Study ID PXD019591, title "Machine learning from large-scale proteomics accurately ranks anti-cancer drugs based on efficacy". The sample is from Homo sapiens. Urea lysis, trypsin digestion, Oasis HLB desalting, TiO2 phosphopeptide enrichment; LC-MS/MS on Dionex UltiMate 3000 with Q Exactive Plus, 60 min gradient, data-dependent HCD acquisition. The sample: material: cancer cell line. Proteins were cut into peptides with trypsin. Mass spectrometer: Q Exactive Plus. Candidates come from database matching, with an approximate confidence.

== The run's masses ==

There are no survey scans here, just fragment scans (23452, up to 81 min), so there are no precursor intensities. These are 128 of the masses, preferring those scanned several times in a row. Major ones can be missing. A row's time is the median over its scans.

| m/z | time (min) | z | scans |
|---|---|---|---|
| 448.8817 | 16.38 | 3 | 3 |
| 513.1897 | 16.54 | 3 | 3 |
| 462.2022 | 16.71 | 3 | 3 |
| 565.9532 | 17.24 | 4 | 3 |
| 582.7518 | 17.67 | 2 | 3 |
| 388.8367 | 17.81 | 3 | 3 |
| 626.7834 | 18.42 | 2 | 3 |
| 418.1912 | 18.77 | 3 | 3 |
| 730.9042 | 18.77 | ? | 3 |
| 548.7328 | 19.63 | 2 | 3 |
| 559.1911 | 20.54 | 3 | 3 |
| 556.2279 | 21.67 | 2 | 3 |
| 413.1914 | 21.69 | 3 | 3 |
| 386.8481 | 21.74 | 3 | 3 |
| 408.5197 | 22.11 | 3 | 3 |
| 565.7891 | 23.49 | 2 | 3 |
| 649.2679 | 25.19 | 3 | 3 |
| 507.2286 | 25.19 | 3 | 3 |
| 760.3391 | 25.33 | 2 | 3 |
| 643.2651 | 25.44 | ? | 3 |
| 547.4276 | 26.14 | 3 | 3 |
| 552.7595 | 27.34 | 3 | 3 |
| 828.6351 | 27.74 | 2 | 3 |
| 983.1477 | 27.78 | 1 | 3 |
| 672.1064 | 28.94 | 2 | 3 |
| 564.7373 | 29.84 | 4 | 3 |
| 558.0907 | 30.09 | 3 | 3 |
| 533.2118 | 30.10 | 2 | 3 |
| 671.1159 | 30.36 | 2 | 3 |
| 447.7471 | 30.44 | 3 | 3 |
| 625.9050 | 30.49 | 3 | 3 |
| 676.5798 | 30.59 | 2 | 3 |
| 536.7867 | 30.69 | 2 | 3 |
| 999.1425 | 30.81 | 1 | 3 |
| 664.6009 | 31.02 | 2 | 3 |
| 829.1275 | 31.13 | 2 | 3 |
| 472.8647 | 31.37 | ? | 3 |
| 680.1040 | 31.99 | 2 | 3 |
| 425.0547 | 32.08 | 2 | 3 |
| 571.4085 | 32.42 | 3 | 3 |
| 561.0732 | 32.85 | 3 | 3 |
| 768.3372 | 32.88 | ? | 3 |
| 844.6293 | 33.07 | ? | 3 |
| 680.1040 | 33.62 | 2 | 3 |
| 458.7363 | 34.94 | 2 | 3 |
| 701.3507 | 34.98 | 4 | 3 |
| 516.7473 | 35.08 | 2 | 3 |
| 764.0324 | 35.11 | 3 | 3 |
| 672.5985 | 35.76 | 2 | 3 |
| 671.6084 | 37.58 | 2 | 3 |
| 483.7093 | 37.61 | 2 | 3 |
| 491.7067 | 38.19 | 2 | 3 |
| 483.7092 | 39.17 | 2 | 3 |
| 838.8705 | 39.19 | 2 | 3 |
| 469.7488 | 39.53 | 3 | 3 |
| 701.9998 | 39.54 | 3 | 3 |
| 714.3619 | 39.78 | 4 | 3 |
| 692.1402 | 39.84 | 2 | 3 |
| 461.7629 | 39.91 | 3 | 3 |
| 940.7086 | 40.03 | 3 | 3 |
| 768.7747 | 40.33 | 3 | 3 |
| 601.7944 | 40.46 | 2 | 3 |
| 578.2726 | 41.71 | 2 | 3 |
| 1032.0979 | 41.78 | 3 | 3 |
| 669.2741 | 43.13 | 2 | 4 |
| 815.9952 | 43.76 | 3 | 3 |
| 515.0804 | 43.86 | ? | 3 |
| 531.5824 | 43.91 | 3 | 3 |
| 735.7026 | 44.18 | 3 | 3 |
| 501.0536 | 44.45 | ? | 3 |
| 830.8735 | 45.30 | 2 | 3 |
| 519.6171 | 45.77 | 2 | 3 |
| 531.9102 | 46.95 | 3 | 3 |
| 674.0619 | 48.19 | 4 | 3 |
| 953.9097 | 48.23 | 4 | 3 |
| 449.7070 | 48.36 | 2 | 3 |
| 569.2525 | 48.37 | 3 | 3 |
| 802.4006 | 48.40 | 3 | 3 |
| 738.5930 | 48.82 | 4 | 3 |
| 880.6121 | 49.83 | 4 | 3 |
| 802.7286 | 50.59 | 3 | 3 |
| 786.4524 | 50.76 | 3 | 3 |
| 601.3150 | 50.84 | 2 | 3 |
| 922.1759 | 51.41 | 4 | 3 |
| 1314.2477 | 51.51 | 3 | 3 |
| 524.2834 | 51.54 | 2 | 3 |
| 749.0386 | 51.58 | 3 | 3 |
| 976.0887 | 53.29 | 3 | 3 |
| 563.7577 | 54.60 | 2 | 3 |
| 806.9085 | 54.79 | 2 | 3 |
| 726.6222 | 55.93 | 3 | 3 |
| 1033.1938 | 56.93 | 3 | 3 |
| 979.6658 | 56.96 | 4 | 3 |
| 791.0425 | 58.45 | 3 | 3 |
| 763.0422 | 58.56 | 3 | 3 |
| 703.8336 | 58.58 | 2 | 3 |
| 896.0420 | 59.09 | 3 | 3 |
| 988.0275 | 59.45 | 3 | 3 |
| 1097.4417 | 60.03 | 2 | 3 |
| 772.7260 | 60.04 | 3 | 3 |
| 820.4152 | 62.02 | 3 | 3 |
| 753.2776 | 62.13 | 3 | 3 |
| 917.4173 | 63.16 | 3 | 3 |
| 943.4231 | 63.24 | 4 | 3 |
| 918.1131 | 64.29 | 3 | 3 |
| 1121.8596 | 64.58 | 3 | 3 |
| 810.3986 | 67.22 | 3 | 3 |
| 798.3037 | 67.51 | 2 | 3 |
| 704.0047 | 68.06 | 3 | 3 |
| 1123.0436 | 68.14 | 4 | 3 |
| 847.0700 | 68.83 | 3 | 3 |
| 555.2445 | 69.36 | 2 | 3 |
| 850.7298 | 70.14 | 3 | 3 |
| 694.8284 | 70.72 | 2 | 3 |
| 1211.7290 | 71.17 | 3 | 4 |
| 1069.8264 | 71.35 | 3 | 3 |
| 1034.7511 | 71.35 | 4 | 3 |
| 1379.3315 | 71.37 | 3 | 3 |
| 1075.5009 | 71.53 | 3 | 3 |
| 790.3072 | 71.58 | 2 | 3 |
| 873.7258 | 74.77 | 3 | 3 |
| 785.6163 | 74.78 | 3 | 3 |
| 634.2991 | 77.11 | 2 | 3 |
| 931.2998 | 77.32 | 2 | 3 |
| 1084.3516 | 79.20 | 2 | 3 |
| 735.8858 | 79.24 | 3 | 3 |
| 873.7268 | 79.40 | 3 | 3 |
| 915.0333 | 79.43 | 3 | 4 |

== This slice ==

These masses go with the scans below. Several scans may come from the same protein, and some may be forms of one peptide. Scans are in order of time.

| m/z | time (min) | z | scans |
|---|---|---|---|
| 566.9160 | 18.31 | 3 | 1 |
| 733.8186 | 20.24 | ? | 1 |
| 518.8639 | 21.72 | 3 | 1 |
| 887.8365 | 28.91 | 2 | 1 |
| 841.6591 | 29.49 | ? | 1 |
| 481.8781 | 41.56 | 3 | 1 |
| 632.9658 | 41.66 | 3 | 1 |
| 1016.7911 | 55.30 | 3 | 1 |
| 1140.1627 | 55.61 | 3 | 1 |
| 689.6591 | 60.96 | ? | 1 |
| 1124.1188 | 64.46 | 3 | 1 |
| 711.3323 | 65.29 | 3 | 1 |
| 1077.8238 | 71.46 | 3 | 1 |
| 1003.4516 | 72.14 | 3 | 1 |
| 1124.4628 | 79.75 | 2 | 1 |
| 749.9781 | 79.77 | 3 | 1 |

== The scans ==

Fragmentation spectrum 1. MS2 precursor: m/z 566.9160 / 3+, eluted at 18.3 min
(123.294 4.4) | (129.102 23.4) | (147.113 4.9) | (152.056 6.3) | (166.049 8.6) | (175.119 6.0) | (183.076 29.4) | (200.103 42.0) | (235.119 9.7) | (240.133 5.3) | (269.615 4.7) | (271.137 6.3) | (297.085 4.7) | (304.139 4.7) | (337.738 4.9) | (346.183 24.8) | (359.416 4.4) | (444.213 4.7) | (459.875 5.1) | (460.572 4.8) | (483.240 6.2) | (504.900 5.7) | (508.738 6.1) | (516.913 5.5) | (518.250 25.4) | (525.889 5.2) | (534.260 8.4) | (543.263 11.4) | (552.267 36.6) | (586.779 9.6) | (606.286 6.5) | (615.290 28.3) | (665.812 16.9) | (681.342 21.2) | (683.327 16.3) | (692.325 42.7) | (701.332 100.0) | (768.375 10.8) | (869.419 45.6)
Fragment assignments: {"175.119": "y1+ +R", "346.183": "y4+ +GGG", "483.240": "y5+ +H", "681.342": "y7+ +PT", "768.375": "y8+ +S", "869.419": "y9+ +T", "552.267": "y11++ +PH", "200.103": "b2+ +AQ", "271.137": "b3+ +A", "543.263": "y11-H2O++", "586.779": "y12-H3PO4++", "615.290": "y13-H3PO4++", "665.812": "y14-H3PO4++", "701.332": "y15-H3PO4++", "183.076": "b2-NH3+", "534.260": "p-H3PO4+++", "235.119": "int PH"}
Possible identities:
#1 AQATGS(+79.97)PHTSPTHGGGR (99%)
Protein: Dystrobrevin beta (DTNB, O60941)

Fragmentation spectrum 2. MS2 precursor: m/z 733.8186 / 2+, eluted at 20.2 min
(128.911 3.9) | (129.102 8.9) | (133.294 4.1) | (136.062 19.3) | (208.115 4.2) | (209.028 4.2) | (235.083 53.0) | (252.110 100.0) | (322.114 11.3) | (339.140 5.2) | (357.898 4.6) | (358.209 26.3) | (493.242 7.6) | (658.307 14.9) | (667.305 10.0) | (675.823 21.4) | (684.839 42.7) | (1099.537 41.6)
Fragment assignments: {"358.209": "y3+ +PNK", "252.110": "b2+ +NH", "339.140": "b3+ +S", "129.102": "y1-H2O+", "235.083": "b2-NH3+", "322.114": "b3-NH3+", "684.839": "p-H3PO4++"}
Possible identities:
#1 NHSSGTVSATS(+79.97)PNK (25%)
#2 NHSSGTVS(+79.97)ATSPNK (10%)
#3 NHSS(+79.97)GTVSATSPNK (10%)
#4 NHSSGT(+79.97)VSATSPNK (5%)
Protein: HMG box-containing protein 1 (HBP1, O60381), if the peptide is right

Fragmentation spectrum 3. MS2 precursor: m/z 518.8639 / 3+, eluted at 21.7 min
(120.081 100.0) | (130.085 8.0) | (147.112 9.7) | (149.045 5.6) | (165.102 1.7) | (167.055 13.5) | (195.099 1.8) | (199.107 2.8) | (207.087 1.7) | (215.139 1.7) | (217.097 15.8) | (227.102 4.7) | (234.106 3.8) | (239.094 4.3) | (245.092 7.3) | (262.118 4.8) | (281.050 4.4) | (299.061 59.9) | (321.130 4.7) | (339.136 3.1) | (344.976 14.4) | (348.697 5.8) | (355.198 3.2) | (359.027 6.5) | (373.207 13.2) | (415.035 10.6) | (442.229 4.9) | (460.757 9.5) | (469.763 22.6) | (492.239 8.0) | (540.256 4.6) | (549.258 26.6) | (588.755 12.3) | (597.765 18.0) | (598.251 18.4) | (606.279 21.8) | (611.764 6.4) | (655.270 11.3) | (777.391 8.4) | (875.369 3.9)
Fragment assignments: {"147.112": "y1+ +K", "373.207": "y3+ +PE", "339.136": "y5++ +HS(+79.97)", "875.369": "y7+ +PT", "262.118": "b2+ +FN", "130.085": "y1-NH3+", "355.198": "y3-H2O+", "442.229": "y4-H3PO4+", "777.391": "y7-H3PO4+", "598.251": "y11-H3PO4++", "655.270": "y12-H3PO4++", "245.092": "b2-NH3+", "199.107": "int PT", "227.102": "int PE", "120.081": "imm F"}
Possible identities:
#1 FNGGHS(+79.97)PTHS(+79.97)PEK (98%)
Protein: CD2-associated protein (CD2AP, Q9Y5K6)

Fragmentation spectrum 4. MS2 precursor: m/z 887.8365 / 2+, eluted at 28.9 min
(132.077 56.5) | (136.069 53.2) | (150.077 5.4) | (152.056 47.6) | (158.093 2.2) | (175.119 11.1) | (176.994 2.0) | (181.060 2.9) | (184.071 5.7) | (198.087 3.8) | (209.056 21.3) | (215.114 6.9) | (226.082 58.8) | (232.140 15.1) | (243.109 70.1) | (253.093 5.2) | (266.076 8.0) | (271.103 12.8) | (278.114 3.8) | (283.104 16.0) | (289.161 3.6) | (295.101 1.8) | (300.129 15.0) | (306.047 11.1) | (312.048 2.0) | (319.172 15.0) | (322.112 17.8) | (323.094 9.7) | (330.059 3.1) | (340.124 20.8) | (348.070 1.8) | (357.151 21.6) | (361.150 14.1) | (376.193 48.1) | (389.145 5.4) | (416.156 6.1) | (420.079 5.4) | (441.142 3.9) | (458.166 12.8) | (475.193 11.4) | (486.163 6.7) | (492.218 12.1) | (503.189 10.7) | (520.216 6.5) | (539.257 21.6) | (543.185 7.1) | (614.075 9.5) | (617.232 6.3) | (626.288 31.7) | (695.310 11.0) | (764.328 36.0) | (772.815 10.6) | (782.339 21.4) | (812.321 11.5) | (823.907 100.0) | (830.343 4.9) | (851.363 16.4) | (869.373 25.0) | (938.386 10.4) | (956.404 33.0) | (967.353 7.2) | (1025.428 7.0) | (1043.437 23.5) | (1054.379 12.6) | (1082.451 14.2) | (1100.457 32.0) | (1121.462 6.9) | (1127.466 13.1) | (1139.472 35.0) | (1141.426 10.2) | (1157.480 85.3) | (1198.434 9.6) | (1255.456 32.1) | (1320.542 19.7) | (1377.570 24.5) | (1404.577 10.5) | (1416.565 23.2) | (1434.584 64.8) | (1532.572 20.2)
Fragment assignments: {"175.119": "y1+ +R", "232.140": "y2+ +G", "319.172": "y3+ +S", "376.193": "y4+ +G", "539.257": "y5+ +Y", "626.288": "y6+ +S", "967.353": "y9+ +SSS(+79.97)", "1054.379": "y10+ +S", "1198.434": "y12+ +GS", "1255.456": "y13+ +G", "1532.572": "y16+ +GGY", "243.109": "b2+ +NQ", "300.129": "b3+ +G", "357.151": "b4+ +G", "520.216": "b5+ +Y", "158.093": "y1-NH3+", "695.310": "y7-H3PO4+", "782.339": "y8-H3PO4+", "869.373": "y9-H3PO4+", "956.404": "y10-H3PO4+", "1043.437": "y11-H3PO4+", "1100.457": "y12-H3PO4+", "1157.480": "y13-H3PO4+", "1320.542": "y14-H3PO4+", "1377.570": "y15-H3PO4+", "1434.584": "y16-H3PO4+", "226.082": "b2-NH3+", "283.104": "b3-NH3+", "340.124": "b4-NH3+", "503.189": "b5-NH3+", "617.232": "b7-NH3+", "215.114": "a2+", "492.218": "a5+", "278.114": "int GGY"}
Possible identities:
#1 NQGGYGGSSSSS(+79.97)SYGSGR (85%)
#2 NQGGYGGSSSS(+79.97)SSYGSGR (10%)
Protein: Heterogeneous nuclear ribonucleoprotein A1 (HNRNPA1, P09651) (or a close relative)

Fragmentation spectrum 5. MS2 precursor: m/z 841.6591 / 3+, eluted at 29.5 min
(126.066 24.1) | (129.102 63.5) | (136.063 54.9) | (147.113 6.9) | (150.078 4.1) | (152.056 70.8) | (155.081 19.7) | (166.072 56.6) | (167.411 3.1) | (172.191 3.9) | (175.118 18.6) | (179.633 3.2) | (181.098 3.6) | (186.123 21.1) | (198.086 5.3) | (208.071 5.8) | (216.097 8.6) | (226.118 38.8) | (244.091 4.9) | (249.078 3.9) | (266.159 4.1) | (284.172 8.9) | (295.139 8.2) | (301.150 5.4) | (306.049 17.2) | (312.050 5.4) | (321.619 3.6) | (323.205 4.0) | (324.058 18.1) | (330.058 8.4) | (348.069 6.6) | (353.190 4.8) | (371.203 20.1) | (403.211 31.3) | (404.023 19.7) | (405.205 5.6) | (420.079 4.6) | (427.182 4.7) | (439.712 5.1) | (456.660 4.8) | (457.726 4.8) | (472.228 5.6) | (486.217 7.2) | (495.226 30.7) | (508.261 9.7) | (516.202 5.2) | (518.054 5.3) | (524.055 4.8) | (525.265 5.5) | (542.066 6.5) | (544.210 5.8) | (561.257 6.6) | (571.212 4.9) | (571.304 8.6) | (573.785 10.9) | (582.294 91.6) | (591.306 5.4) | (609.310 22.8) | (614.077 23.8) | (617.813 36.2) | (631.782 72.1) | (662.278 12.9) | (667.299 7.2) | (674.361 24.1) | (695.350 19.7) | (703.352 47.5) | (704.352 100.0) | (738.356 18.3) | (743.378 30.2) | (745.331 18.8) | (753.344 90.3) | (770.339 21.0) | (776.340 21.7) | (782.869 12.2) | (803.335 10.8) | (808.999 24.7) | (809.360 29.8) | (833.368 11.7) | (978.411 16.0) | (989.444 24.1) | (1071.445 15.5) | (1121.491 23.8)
Fragment assignments: {"147.113": "y1+ +K", "284.172": "y2+ +H", "371.203": "y3+ +S", "508.261": "y4+ +H", "609.310": "y5+ +T", "738.356": "y6+ +E", "186.123": "b2+ +GK", "301.150": "b3+ +D", "129.102": "y1-H2O+", "266.159": "y2-H2O+", "353.190": "y3-H2O+", "439.712": "y8-H3PO4++", "544.210": "y9-NH3++", "1121.491": "y10-H3PO4+", "561.257": "y10-H3PO4++", "833.368": "y15-H3PO4++", "662.278": "b6-H3PO4+", "978.411": "b9-H3PO4+", "808.999": "p-H3PO4+++"}
Possible identities:
#1 GKDS(+79.97)YETSQLDDQS(+79.97)AETHSHK (90%)
Protein: Osteopontin (SPP1, P10451)

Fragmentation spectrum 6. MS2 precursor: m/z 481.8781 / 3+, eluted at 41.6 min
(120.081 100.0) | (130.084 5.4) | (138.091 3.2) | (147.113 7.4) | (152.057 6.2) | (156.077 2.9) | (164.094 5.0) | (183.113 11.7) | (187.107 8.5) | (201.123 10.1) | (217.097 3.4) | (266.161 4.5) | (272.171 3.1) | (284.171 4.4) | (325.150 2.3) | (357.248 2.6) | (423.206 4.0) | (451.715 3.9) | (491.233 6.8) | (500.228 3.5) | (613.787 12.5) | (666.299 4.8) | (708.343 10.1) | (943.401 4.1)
Fragment assignments: {"147.113": "y1+ +K", "284.171": "y2+ +H", "708.343": "y5+ +FYN", "423.206": "y6++ +H", "451.715": "y7++ +G", "130.084": "y1-NH3+", "266.161": "y2-H2O+", "500.228": "y8-NH3++", "217.097": "b2-H3PO4+", "120.081": "imm F"}
Possible identities:
#1 FS(+79.97)INGHFYNHK (99%)
Protein: Ras association domain-containing protein 4 (RASSF4, Q9H2L5) (or a close relative)

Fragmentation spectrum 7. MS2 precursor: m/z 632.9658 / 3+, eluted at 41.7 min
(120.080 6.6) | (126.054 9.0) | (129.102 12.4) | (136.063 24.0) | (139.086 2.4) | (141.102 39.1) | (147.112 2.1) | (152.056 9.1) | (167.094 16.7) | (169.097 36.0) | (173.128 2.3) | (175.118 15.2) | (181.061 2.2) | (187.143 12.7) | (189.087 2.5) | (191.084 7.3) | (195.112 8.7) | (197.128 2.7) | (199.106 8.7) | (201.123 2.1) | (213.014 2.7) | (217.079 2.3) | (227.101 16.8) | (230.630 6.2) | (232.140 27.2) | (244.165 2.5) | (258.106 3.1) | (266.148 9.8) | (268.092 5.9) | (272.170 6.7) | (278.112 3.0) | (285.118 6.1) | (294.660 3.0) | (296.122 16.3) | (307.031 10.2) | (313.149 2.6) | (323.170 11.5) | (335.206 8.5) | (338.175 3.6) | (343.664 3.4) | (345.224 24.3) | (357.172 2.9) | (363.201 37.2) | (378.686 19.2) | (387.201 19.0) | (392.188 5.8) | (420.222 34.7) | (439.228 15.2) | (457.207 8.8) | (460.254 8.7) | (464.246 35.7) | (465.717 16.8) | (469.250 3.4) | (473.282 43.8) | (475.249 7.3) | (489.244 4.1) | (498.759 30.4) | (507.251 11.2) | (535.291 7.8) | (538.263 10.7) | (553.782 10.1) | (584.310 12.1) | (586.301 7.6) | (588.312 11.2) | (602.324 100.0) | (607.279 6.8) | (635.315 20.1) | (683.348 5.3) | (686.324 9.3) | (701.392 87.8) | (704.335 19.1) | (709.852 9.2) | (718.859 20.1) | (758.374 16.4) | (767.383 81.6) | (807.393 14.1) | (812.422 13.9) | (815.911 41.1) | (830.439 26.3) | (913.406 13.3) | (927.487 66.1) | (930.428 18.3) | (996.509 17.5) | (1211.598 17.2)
Fragment assignments: {"175.118": "y1+ +R", "232.140": "y2+ +G", "345.224": "y3+ +L", "473.282": "y4+ +Q", "602.324": "y5+ +E", "701.392": "y6+ +V", "830.439": "y7+ +E", "927.487": "y8+ +P", "464.246": "y8++", "169.097": "b2+ +PA", "266.148": "b3+ +P", "363.201": "b4+ +P", "460.254": "b5+ +P", "588.312": "b6+ +Q", "584.310": "y5-H2O+", "812.422": "y7-H2O+", "996.509": "y9-H3PO4+", "498.759": "y9-H3PO4++", "1211.598": "y11-H3PO4+", "718.859": "y13-H3PO4++", "767.383": "y14-H3PO4++", "815.911": "y15-H3PO4++", "141.102": "a2+", "335.206": "a4+", "195.112": "int PP", "199.106": "int PE-CO", "227.101": "int PE", "258.106": "int EQ", "313.149": "int PQS", "323.170": "int PPQ", "420.222": "int PPPQ", "507.251": "int PPPQS", "538.263": "int PPQSQ", "635.315": "int PPPQSQ"}
Possible identities:
#1 PAPPPQSQS(+79.97)PEVEQLGR (99%)
Protein: Nuclear pore complex protein Nup98-Nup96 (NUP98, P52948)

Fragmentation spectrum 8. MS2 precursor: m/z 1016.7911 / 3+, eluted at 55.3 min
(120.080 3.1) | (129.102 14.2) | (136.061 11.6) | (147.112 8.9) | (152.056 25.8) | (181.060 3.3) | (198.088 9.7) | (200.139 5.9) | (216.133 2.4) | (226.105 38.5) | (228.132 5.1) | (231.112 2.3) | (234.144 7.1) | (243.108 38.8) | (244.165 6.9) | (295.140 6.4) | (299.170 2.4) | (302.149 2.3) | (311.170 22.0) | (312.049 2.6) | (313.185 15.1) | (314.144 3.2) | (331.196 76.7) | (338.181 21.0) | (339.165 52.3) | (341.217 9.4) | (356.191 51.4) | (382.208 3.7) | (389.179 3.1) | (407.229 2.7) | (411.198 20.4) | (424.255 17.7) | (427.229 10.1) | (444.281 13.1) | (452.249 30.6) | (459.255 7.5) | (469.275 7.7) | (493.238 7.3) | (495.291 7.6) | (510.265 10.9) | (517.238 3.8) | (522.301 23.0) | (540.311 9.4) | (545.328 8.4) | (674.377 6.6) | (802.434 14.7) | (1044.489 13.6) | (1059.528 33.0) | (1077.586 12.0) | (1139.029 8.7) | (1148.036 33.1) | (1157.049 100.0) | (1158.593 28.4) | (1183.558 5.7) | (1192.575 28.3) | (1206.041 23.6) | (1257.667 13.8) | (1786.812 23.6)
Fragment assignments: {"147.112": "y1+ +K", "234.144": "y2+ +S", "331.196": "y3+ +P", "444.281": "y4+ +L", "545.328": "y5+ +T", "802.434": "y7+ +QE", "1077.586": "y9+ +FK", "243.108": "b2+ +QN", "356.191": "b3+ +L", "469.275": "b4+ +L", "540.311": "b5+ +A", "129.102": "y1-H2O+", "216.133": "y2-H2O+", "313.185": "y3-H2O+", "1206.041": "y21-H3PO4++", "338.181": "b3-H2O+", "339.165": "b3-NH3+", "452.249": "b4-NH3+", "522.301": "b5-H2O+", "200.139": "int NL-CO", "228.132": "int NL", "314.144": "int QNA", "341.217": "int NLL", "411.198": "int APQN", "510.265": "int PQNAV", "120.080": "imm F"}
Possible identities:
#1 QNLLAPQNAVS(+79.97)S(+79.97)EETNDFKQETLPSK (35%)
#2 QNLLAPQNAVS(+79.97)SEET(+79.97)NDFKQETLPSK (30%)
#3 QNLLAPQNAVSS(+79.97)EET(+79.97)NDFKQETLPSK (25%)
Protein: Osteopontin (SPP1, P10451)

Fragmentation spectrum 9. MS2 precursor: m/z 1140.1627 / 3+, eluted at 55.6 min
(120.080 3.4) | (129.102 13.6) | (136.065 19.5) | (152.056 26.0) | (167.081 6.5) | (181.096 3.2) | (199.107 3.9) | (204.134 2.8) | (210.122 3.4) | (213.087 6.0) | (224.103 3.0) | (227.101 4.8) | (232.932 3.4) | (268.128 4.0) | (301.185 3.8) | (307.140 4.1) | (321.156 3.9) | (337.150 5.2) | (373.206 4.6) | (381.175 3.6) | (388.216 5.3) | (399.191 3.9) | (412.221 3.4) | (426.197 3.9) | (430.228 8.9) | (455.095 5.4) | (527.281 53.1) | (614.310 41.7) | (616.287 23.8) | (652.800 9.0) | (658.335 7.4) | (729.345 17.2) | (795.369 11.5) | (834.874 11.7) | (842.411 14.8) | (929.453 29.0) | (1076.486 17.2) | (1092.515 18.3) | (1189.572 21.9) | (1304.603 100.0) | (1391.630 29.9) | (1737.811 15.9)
Fragment assignments: {"373.206": "y3+ +PEK", "430.228": "y4+ +G", "527.281": "y5+ +P", "614.310": "y6+ +S", "729.345": "y7+ +D", "842.411": "y8+ +L", "929.453": "y9+ +S", "1092.515": "y10+ +Y", "1304.603": "y12+ +PD", "652.800": "y12++", "1391.630": "y13+ +S", "795.369": "y15++ +PT", "658.335": "b6+", "1076.486": "b10+", "1189.572": "b11+ +L", "129.102": "y1-H2O+", "412.221": "y4-H2O+", "321.156": "b6-NH3++", "181.096": "int PT-H2O", "199.107": "int PT", "213.087": "int PD", "227.101": "int PE", "381.175": "int PGPE"}
Possible identities:
#1 KALSEEMADTLEEGSAS(+79.97)PTSPDYSLDSPGPEK (75%)
#2 KALSEEMADTLEEGS(+79.97)ASPTSPDYSLDSPGPEK (15%)
Protein: SAM and SH3 domain-containing protein 3 (SASH3, O75995)

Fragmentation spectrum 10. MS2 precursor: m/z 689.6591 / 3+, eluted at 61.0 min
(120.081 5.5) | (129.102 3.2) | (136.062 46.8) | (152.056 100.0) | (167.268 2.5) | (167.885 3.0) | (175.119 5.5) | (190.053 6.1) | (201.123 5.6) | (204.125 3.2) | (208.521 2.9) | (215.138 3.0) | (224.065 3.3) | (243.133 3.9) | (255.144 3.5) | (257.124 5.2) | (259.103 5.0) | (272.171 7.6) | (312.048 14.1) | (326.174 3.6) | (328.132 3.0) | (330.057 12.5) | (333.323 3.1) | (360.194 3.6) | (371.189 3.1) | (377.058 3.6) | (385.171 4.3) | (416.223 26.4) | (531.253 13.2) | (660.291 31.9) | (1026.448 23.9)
Fragment assignments: {"175.119": "y1+ +R", "272.171": "y2+ +P", "416.223": "y4+ +GS", "531.253": "y5+ +D", "660.291": "y6+ +E", "257.124": "b2+ +QQ", "255.144": "y2-NH3+", "371.189": "int QLE"}
Possible identities:
#1 QQLETLVLS(+79.97)SDLEDGSPR (40%)
#2 QQLETLVLSS(+79.97)DLEDGSPR (35%)
#3 QQLET(+79.97)LVLSSDLEDGSPR (15%)
Protein: Caspase recruitment domain-containing protein 9 (CARD9, Q9H257)

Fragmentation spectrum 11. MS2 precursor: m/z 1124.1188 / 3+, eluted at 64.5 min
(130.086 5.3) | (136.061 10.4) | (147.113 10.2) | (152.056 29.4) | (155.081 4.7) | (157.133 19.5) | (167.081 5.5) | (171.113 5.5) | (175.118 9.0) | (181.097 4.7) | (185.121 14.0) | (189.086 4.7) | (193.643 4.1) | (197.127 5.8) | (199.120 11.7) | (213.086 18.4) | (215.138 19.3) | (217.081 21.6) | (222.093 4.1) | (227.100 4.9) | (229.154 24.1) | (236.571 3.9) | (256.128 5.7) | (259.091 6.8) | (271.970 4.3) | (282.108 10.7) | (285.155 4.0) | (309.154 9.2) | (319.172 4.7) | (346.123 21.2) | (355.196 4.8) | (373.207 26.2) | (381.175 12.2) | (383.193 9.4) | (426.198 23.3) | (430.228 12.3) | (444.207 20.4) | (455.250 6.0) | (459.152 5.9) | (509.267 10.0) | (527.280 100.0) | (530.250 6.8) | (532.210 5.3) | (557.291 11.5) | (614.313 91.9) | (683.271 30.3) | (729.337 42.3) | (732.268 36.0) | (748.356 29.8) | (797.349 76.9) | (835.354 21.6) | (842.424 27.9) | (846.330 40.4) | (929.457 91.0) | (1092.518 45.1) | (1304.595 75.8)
Fragment assignments: {"147.113": "y1+ +K", "373.207": "y3+ +PE", "430.228": "y4+ +G", "527.280": "y5+ +P", "614.313": "y6+ +S", "729.337": "y7+ +D", "842.424": "y8+ +L", "929.457": "y9+ +S", "1092.518": "y10+ +Y", "1304.595": "y12+ +PD", "835.354": "y15++ +PTS(+79.97)", "530.250": "b5+", "130.086": "y1-NH3+", "355.196": "y3-H2O+", "509.267": "y5-H2O+", "383.193": "b4-H2O+", "157.133": "a2+", "155.081": "int PG", "189.086": "int SE-CO", "197.127": "int TL-H2O", "213.086": "int PD", "215.138": "int TL", "217.081": "int SE", "259.091": "int EE", "346.123": "int SEE", "381.175": "int PGPE"}
Possible identities:
#1 ALSEEMADTLEEGSAS(+79.97)PTS(+79.97)PDYSLDSPGPEK (45%)
#2 ALSEEMADT(+79.97)LEEGSASPTS(+79.97)PDYSLDSPGPEK (15%)
#3 ALSEEMADTLEEGS(+79.97)ASPTS(+79.97)PDYSLDSPGPEK (15%)
#4 ALSEEMADTLEEGSAS(+79.97)PT(+79.97)SPDYSLDSPGPEK (5%)
Protein: SAM and SH3 domain-containing protein 3 (SASH3, O75995), if the peptide is right

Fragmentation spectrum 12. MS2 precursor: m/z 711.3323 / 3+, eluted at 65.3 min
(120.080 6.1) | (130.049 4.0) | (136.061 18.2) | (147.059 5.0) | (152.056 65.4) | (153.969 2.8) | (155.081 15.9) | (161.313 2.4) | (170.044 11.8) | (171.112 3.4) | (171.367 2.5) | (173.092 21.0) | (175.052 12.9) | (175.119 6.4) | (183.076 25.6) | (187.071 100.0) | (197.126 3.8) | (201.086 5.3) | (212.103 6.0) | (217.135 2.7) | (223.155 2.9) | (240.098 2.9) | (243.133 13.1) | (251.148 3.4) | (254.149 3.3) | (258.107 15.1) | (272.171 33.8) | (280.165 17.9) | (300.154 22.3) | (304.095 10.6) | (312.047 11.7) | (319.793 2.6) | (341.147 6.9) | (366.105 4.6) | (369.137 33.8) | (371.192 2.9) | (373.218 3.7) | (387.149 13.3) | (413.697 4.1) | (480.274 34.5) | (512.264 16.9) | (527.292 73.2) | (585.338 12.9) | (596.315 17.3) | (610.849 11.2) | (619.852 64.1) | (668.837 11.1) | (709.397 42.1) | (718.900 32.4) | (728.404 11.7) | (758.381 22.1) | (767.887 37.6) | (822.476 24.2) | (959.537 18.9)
Fragment assignments: {"175.119": "y1+ +R", "272.171": "y2+ +P", "373.218": "y3+ +T", "527.292": "y5+ +PG", "201.086": "b2+ +EA", "258.107": "b3+ +G", "387.149": "b4+ +E", "596.315": "y6-H3PO4+", "709.397": "y7-H3PO4+", "822.476": "y8-H3PO4+", "959.537": "y9-H3PO4+", "480.274": "y9-H3PO4++", "585.338": "y11-H3PO4++", "668.837": "y12-H3PO4++", "767.887": "y14-H3PO4++", "183.076": "b2-H2O+", "240.098": "b3-H2O+", "369.137": "b4-H2O+", "173.092": "a2+", "155.081": "int PG", "187.071": "int GE", "223.155": "int LH-CO", "243.133": "int EL", "251.148": "int LH", "300.154": "int GEL", "366.105": "int PTS(+79.97)", "371.192": "int AGEL"}
Possible identities:
#1 EAGELPTS(+79.97)PLHLLS(+79.97)PGTPR (98%)
Protein: Lethal(3)malignant brain tumor-like protein 2 (L3MBTL2, Q969R5)

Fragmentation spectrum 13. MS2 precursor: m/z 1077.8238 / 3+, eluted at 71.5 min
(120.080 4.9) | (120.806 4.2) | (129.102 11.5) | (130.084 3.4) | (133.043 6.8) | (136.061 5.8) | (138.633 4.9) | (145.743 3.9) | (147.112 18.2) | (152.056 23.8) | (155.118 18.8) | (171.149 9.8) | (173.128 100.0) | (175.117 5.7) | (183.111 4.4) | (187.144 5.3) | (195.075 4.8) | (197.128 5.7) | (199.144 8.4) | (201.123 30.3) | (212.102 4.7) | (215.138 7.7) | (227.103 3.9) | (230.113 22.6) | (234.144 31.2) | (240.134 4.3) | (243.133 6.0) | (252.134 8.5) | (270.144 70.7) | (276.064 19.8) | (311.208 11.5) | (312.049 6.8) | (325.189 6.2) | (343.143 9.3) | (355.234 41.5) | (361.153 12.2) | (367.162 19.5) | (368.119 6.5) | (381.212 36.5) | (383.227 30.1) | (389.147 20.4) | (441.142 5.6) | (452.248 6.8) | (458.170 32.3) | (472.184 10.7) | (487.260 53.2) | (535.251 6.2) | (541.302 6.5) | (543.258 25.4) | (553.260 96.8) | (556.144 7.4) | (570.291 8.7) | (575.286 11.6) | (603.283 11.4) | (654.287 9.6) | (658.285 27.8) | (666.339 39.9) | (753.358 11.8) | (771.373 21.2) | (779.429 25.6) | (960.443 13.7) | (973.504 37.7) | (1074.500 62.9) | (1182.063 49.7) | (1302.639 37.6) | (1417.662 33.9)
Fragment assignments: {"147.112": "y1+ +K", "234.144": "y2+ +S", "381.212": "y3+ +F", "553.260": "y5+ +GD", "666.339": "y6+ +I", "779.429": "y7+ +L", "973.504": "y9+ +GH", "487.260": "y9++", "1302.639": "y12+ +SNQ", "1417.662": "y13+ +D", "960.443": "y17++", "1182.063": "y21++", "201.123": "b2+ +TV", "368.119": "b3+ +S(+79.97)", "129.102": "y1-H2O+", "130.084": "y1-NH3+", "535.251": "y5-H2O+", "183.111": "b2-H2O+", "270.144": "b3-H3PO4+", "383.227": "b4-H3PO4+", "543.258": "b5-H3PO4+", "658.285": "b6-H3PO4+", "771.373": "b7-H3PO4+", "173.128": "a2+", "187.144": "int IT-CO", "197.128": "int IT-H2O", "212.102": "int TQ-H2O", "215.138": "int IT", "230.113": "int TQ", "243.133": "int LE", "276.064": "int C(+57.02)D", "343.143": "int TQM-H2O", "361.153": "int TQM", "389.147": "int LC(+57.02)D", "556.144": "int S(+79.97)LC(+57.02)D", "120.080": "imm F", "133.043": "imm C(cam)"}
Possible identities:
#1 TVS(+79.97)LC(+57.02)DITITQMLEEDSNQGHLIGDFSK (95%)
Protein: M-phase inducer phosphatase 3 (CDC25C, P30307)

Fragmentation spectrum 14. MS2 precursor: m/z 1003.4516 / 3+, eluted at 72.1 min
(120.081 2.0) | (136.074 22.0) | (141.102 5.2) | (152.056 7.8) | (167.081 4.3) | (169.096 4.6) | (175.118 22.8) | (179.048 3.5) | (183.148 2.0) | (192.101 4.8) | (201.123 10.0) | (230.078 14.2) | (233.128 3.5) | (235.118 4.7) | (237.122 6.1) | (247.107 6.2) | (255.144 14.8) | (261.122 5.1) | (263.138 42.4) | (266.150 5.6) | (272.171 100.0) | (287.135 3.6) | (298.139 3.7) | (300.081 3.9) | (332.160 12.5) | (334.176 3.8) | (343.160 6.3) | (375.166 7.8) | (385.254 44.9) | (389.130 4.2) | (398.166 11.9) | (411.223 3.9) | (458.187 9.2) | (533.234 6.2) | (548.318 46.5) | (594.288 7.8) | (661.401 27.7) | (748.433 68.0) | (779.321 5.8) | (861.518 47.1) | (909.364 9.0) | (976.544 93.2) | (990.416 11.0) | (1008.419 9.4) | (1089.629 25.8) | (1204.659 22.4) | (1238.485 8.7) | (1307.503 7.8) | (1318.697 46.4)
Fragment assignments: {"175.118": "y1+ +R", "272.171": "y2+ +P", "385.254": "y3+ +I", "548.318": "y4+ +Y", "661.401": "y5+ +L", "748.433": "y6+ +S", "861.518": "y7+ +L", "976.544": "y8+ +D", "1089.629": "y9+ +I", "1204.659": "y10+ +D", "1318.697": "y11+ +N", "909.364": "b9+", "1008.419": "b10+ +V", "1238.485": "b12+ +DD", "255.144": "y2-NH3+", "266.150": "y4-NH3++", "247.107": "b2-H2O+", "375.166": "b3-H2O+", "533.234": "b5-H2O+", "990.416": "b10-H2O+", "1307.503": "b13-H2O+", "237.122": "a2+", "201.123": "int LS", "230.078": "int ND", "287.135": "int TQG", "343.160": "int NDI", "458.187": "int NDID", "136.074": "imm Y"}
Possible identities:
#1 YTQGTGGDEVDDSVS(+79.97)VNDIDLSLYIPR (70%)
#2 YTQGTGGDEVDDS(+79.97)VSVNDIDLSLYIPR (25%)
Protein: Zinc finger CCCH domain-containing protein 15 (ZC3H15, Q8WU90)

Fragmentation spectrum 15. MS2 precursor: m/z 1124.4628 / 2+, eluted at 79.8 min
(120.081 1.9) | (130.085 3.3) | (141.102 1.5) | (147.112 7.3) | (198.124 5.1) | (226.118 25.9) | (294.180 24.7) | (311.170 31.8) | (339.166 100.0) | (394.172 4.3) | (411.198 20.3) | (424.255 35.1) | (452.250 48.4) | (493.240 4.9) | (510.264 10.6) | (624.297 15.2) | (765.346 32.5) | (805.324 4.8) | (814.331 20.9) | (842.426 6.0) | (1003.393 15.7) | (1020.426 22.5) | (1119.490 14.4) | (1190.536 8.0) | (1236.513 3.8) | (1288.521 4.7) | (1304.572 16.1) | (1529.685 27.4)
Fragment assignments: {"147.112": "y1+ +K", "294.180": "y2+ +F", "624.297": "y5+ +TND", "339.166": "b3+ +(-17.03)-QNL", "452.250": "b4+ +L", "130.085": "y1-NH3+", "814.331": "y14-H3PO4++", "311.170": "a3+", "424.255": "a4+", "198.124": "int PQ-CO", "226.118": "int PQ", "411.198": "int APQN", "510.264": "int PQNAV", "120.081": "imm F"}
Possible identities:
#1 (-17.03)-QNLLAPQNAVS(+79.97)S(+79.97)EETNDFK (85%)
Protein: Osteopontin (SPP1, P10451)

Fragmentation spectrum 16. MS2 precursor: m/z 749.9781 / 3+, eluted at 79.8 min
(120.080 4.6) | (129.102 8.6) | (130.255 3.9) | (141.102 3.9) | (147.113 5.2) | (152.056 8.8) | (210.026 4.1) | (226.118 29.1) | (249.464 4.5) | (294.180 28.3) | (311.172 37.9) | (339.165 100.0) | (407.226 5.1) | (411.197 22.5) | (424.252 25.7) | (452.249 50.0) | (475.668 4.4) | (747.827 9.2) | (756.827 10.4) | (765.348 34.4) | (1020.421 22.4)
Fragment assignments: {"147.113": "y1+ +K", "294.180": "y2+ +F", "339.165": "b3+ +(-17.03)-QNL", "452.249": "b4+ +L", "129.102": "y1-H2O+", "311.172": "a3+", "424.252": "a4+", "226.118": "int PQ", "411.197": "int APQN", "120.080": "imm F"}
Possible identities:
#1 (-17.03)-QNLLAPQNAVS(+79.97)S(+79.97)EETNDFK (25%)
#2 (-17.03)-QNLLAPQNAVS(+79.97)SEET(+79.97)NDFK (20%)
#3 (-17.03)-QNLLAPQNAVSS(+79.97)EET(+79.97)NDFK (15%)
Protein: Osteopontin (SPP1, P10451), if the peptide is right

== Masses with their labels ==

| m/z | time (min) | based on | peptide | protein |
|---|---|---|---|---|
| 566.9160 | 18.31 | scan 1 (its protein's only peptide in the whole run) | AQATGS(+79.97)PHTSPTHGGGR | DTNB (rests on one peptide) |
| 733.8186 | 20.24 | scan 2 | NHSSGTVSATS(+79.97)PNK (only a guess) | HBP1, if the peptide is right |
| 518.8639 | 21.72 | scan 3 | FNGGHS(+79.97)PTHS(+79.97)PEK | CD2AP |
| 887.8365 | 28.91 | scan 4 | NQGGYGGSSSSS(+79.97)SYGSGR (site uncertain) | HNRNPA1 (or a close relative) |
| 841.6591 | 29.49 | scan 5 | GKDS(+79.97)YETSQLDDQS(+79.97)AETHSHK | SPP1 |
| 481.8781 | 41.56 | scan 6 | FS(+79.97)INGHFYNHK | RASSF4 (or a close relative) |
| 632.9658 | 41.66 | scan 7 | PAPPPQSQS(+79.97)PEVEQLGR | NUP98 |
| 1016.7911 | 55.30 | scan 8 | QNLLAPQNAVS(+79.97)S(+79.97)EETNDFKQETLPSK (site uncertain) | SPP1 |
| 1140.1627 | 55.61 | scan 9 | KALSEEMADTLEEGSAS(+79.97)PTSPDYSLDSPGPEK (site uncertain) | SASH3 |
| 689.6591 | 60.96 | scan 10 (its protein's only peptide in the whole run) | QQLETLVLS(+79.97)SDLEDGSPR (site uncertain) | CARD9 (rests on one peptide) |
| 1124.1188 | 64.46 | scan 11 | ALSEEMADTLEEGSAS(+79.97)PTS(+79.97)PDYSLDSPGPEK (only a guess) | SASH3, if the peptide is right |
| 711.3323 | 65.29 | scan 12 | EAGELPTS(+79.97)PLHLLS(+79.97)PGTPR | L3MBTL2 |
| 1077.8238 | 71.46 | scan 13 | TVS(+79.97)LC(+57.02)DITITQMLEEDSNQGHLIGDFSK | CDC25C |
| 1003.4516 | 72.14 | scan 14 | YTQGTGGDEVDDSVS(+79.97)VNDIDLSLYIPR (site uncertain) | ZC3H15 |
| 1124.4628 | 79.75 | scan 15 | (-17.03)-QNLLAPQNAVS(+79.97)S(+79.97)EETNDFK | SPP1 |
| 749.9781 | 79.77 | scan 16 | (-17.03)-QNLLAPQNAVS(+79.97)S(+79.97)EETNDFK (only a guess) | SPP1, if the peptide is right |

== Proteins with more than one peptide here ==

- Scans 5, 8 and 15: 3 peptides of Osteopontin (SPP1, P10451). These scans cover residues 52-77 and 221-241 of its 314 residues. Scan 16 may belong here too.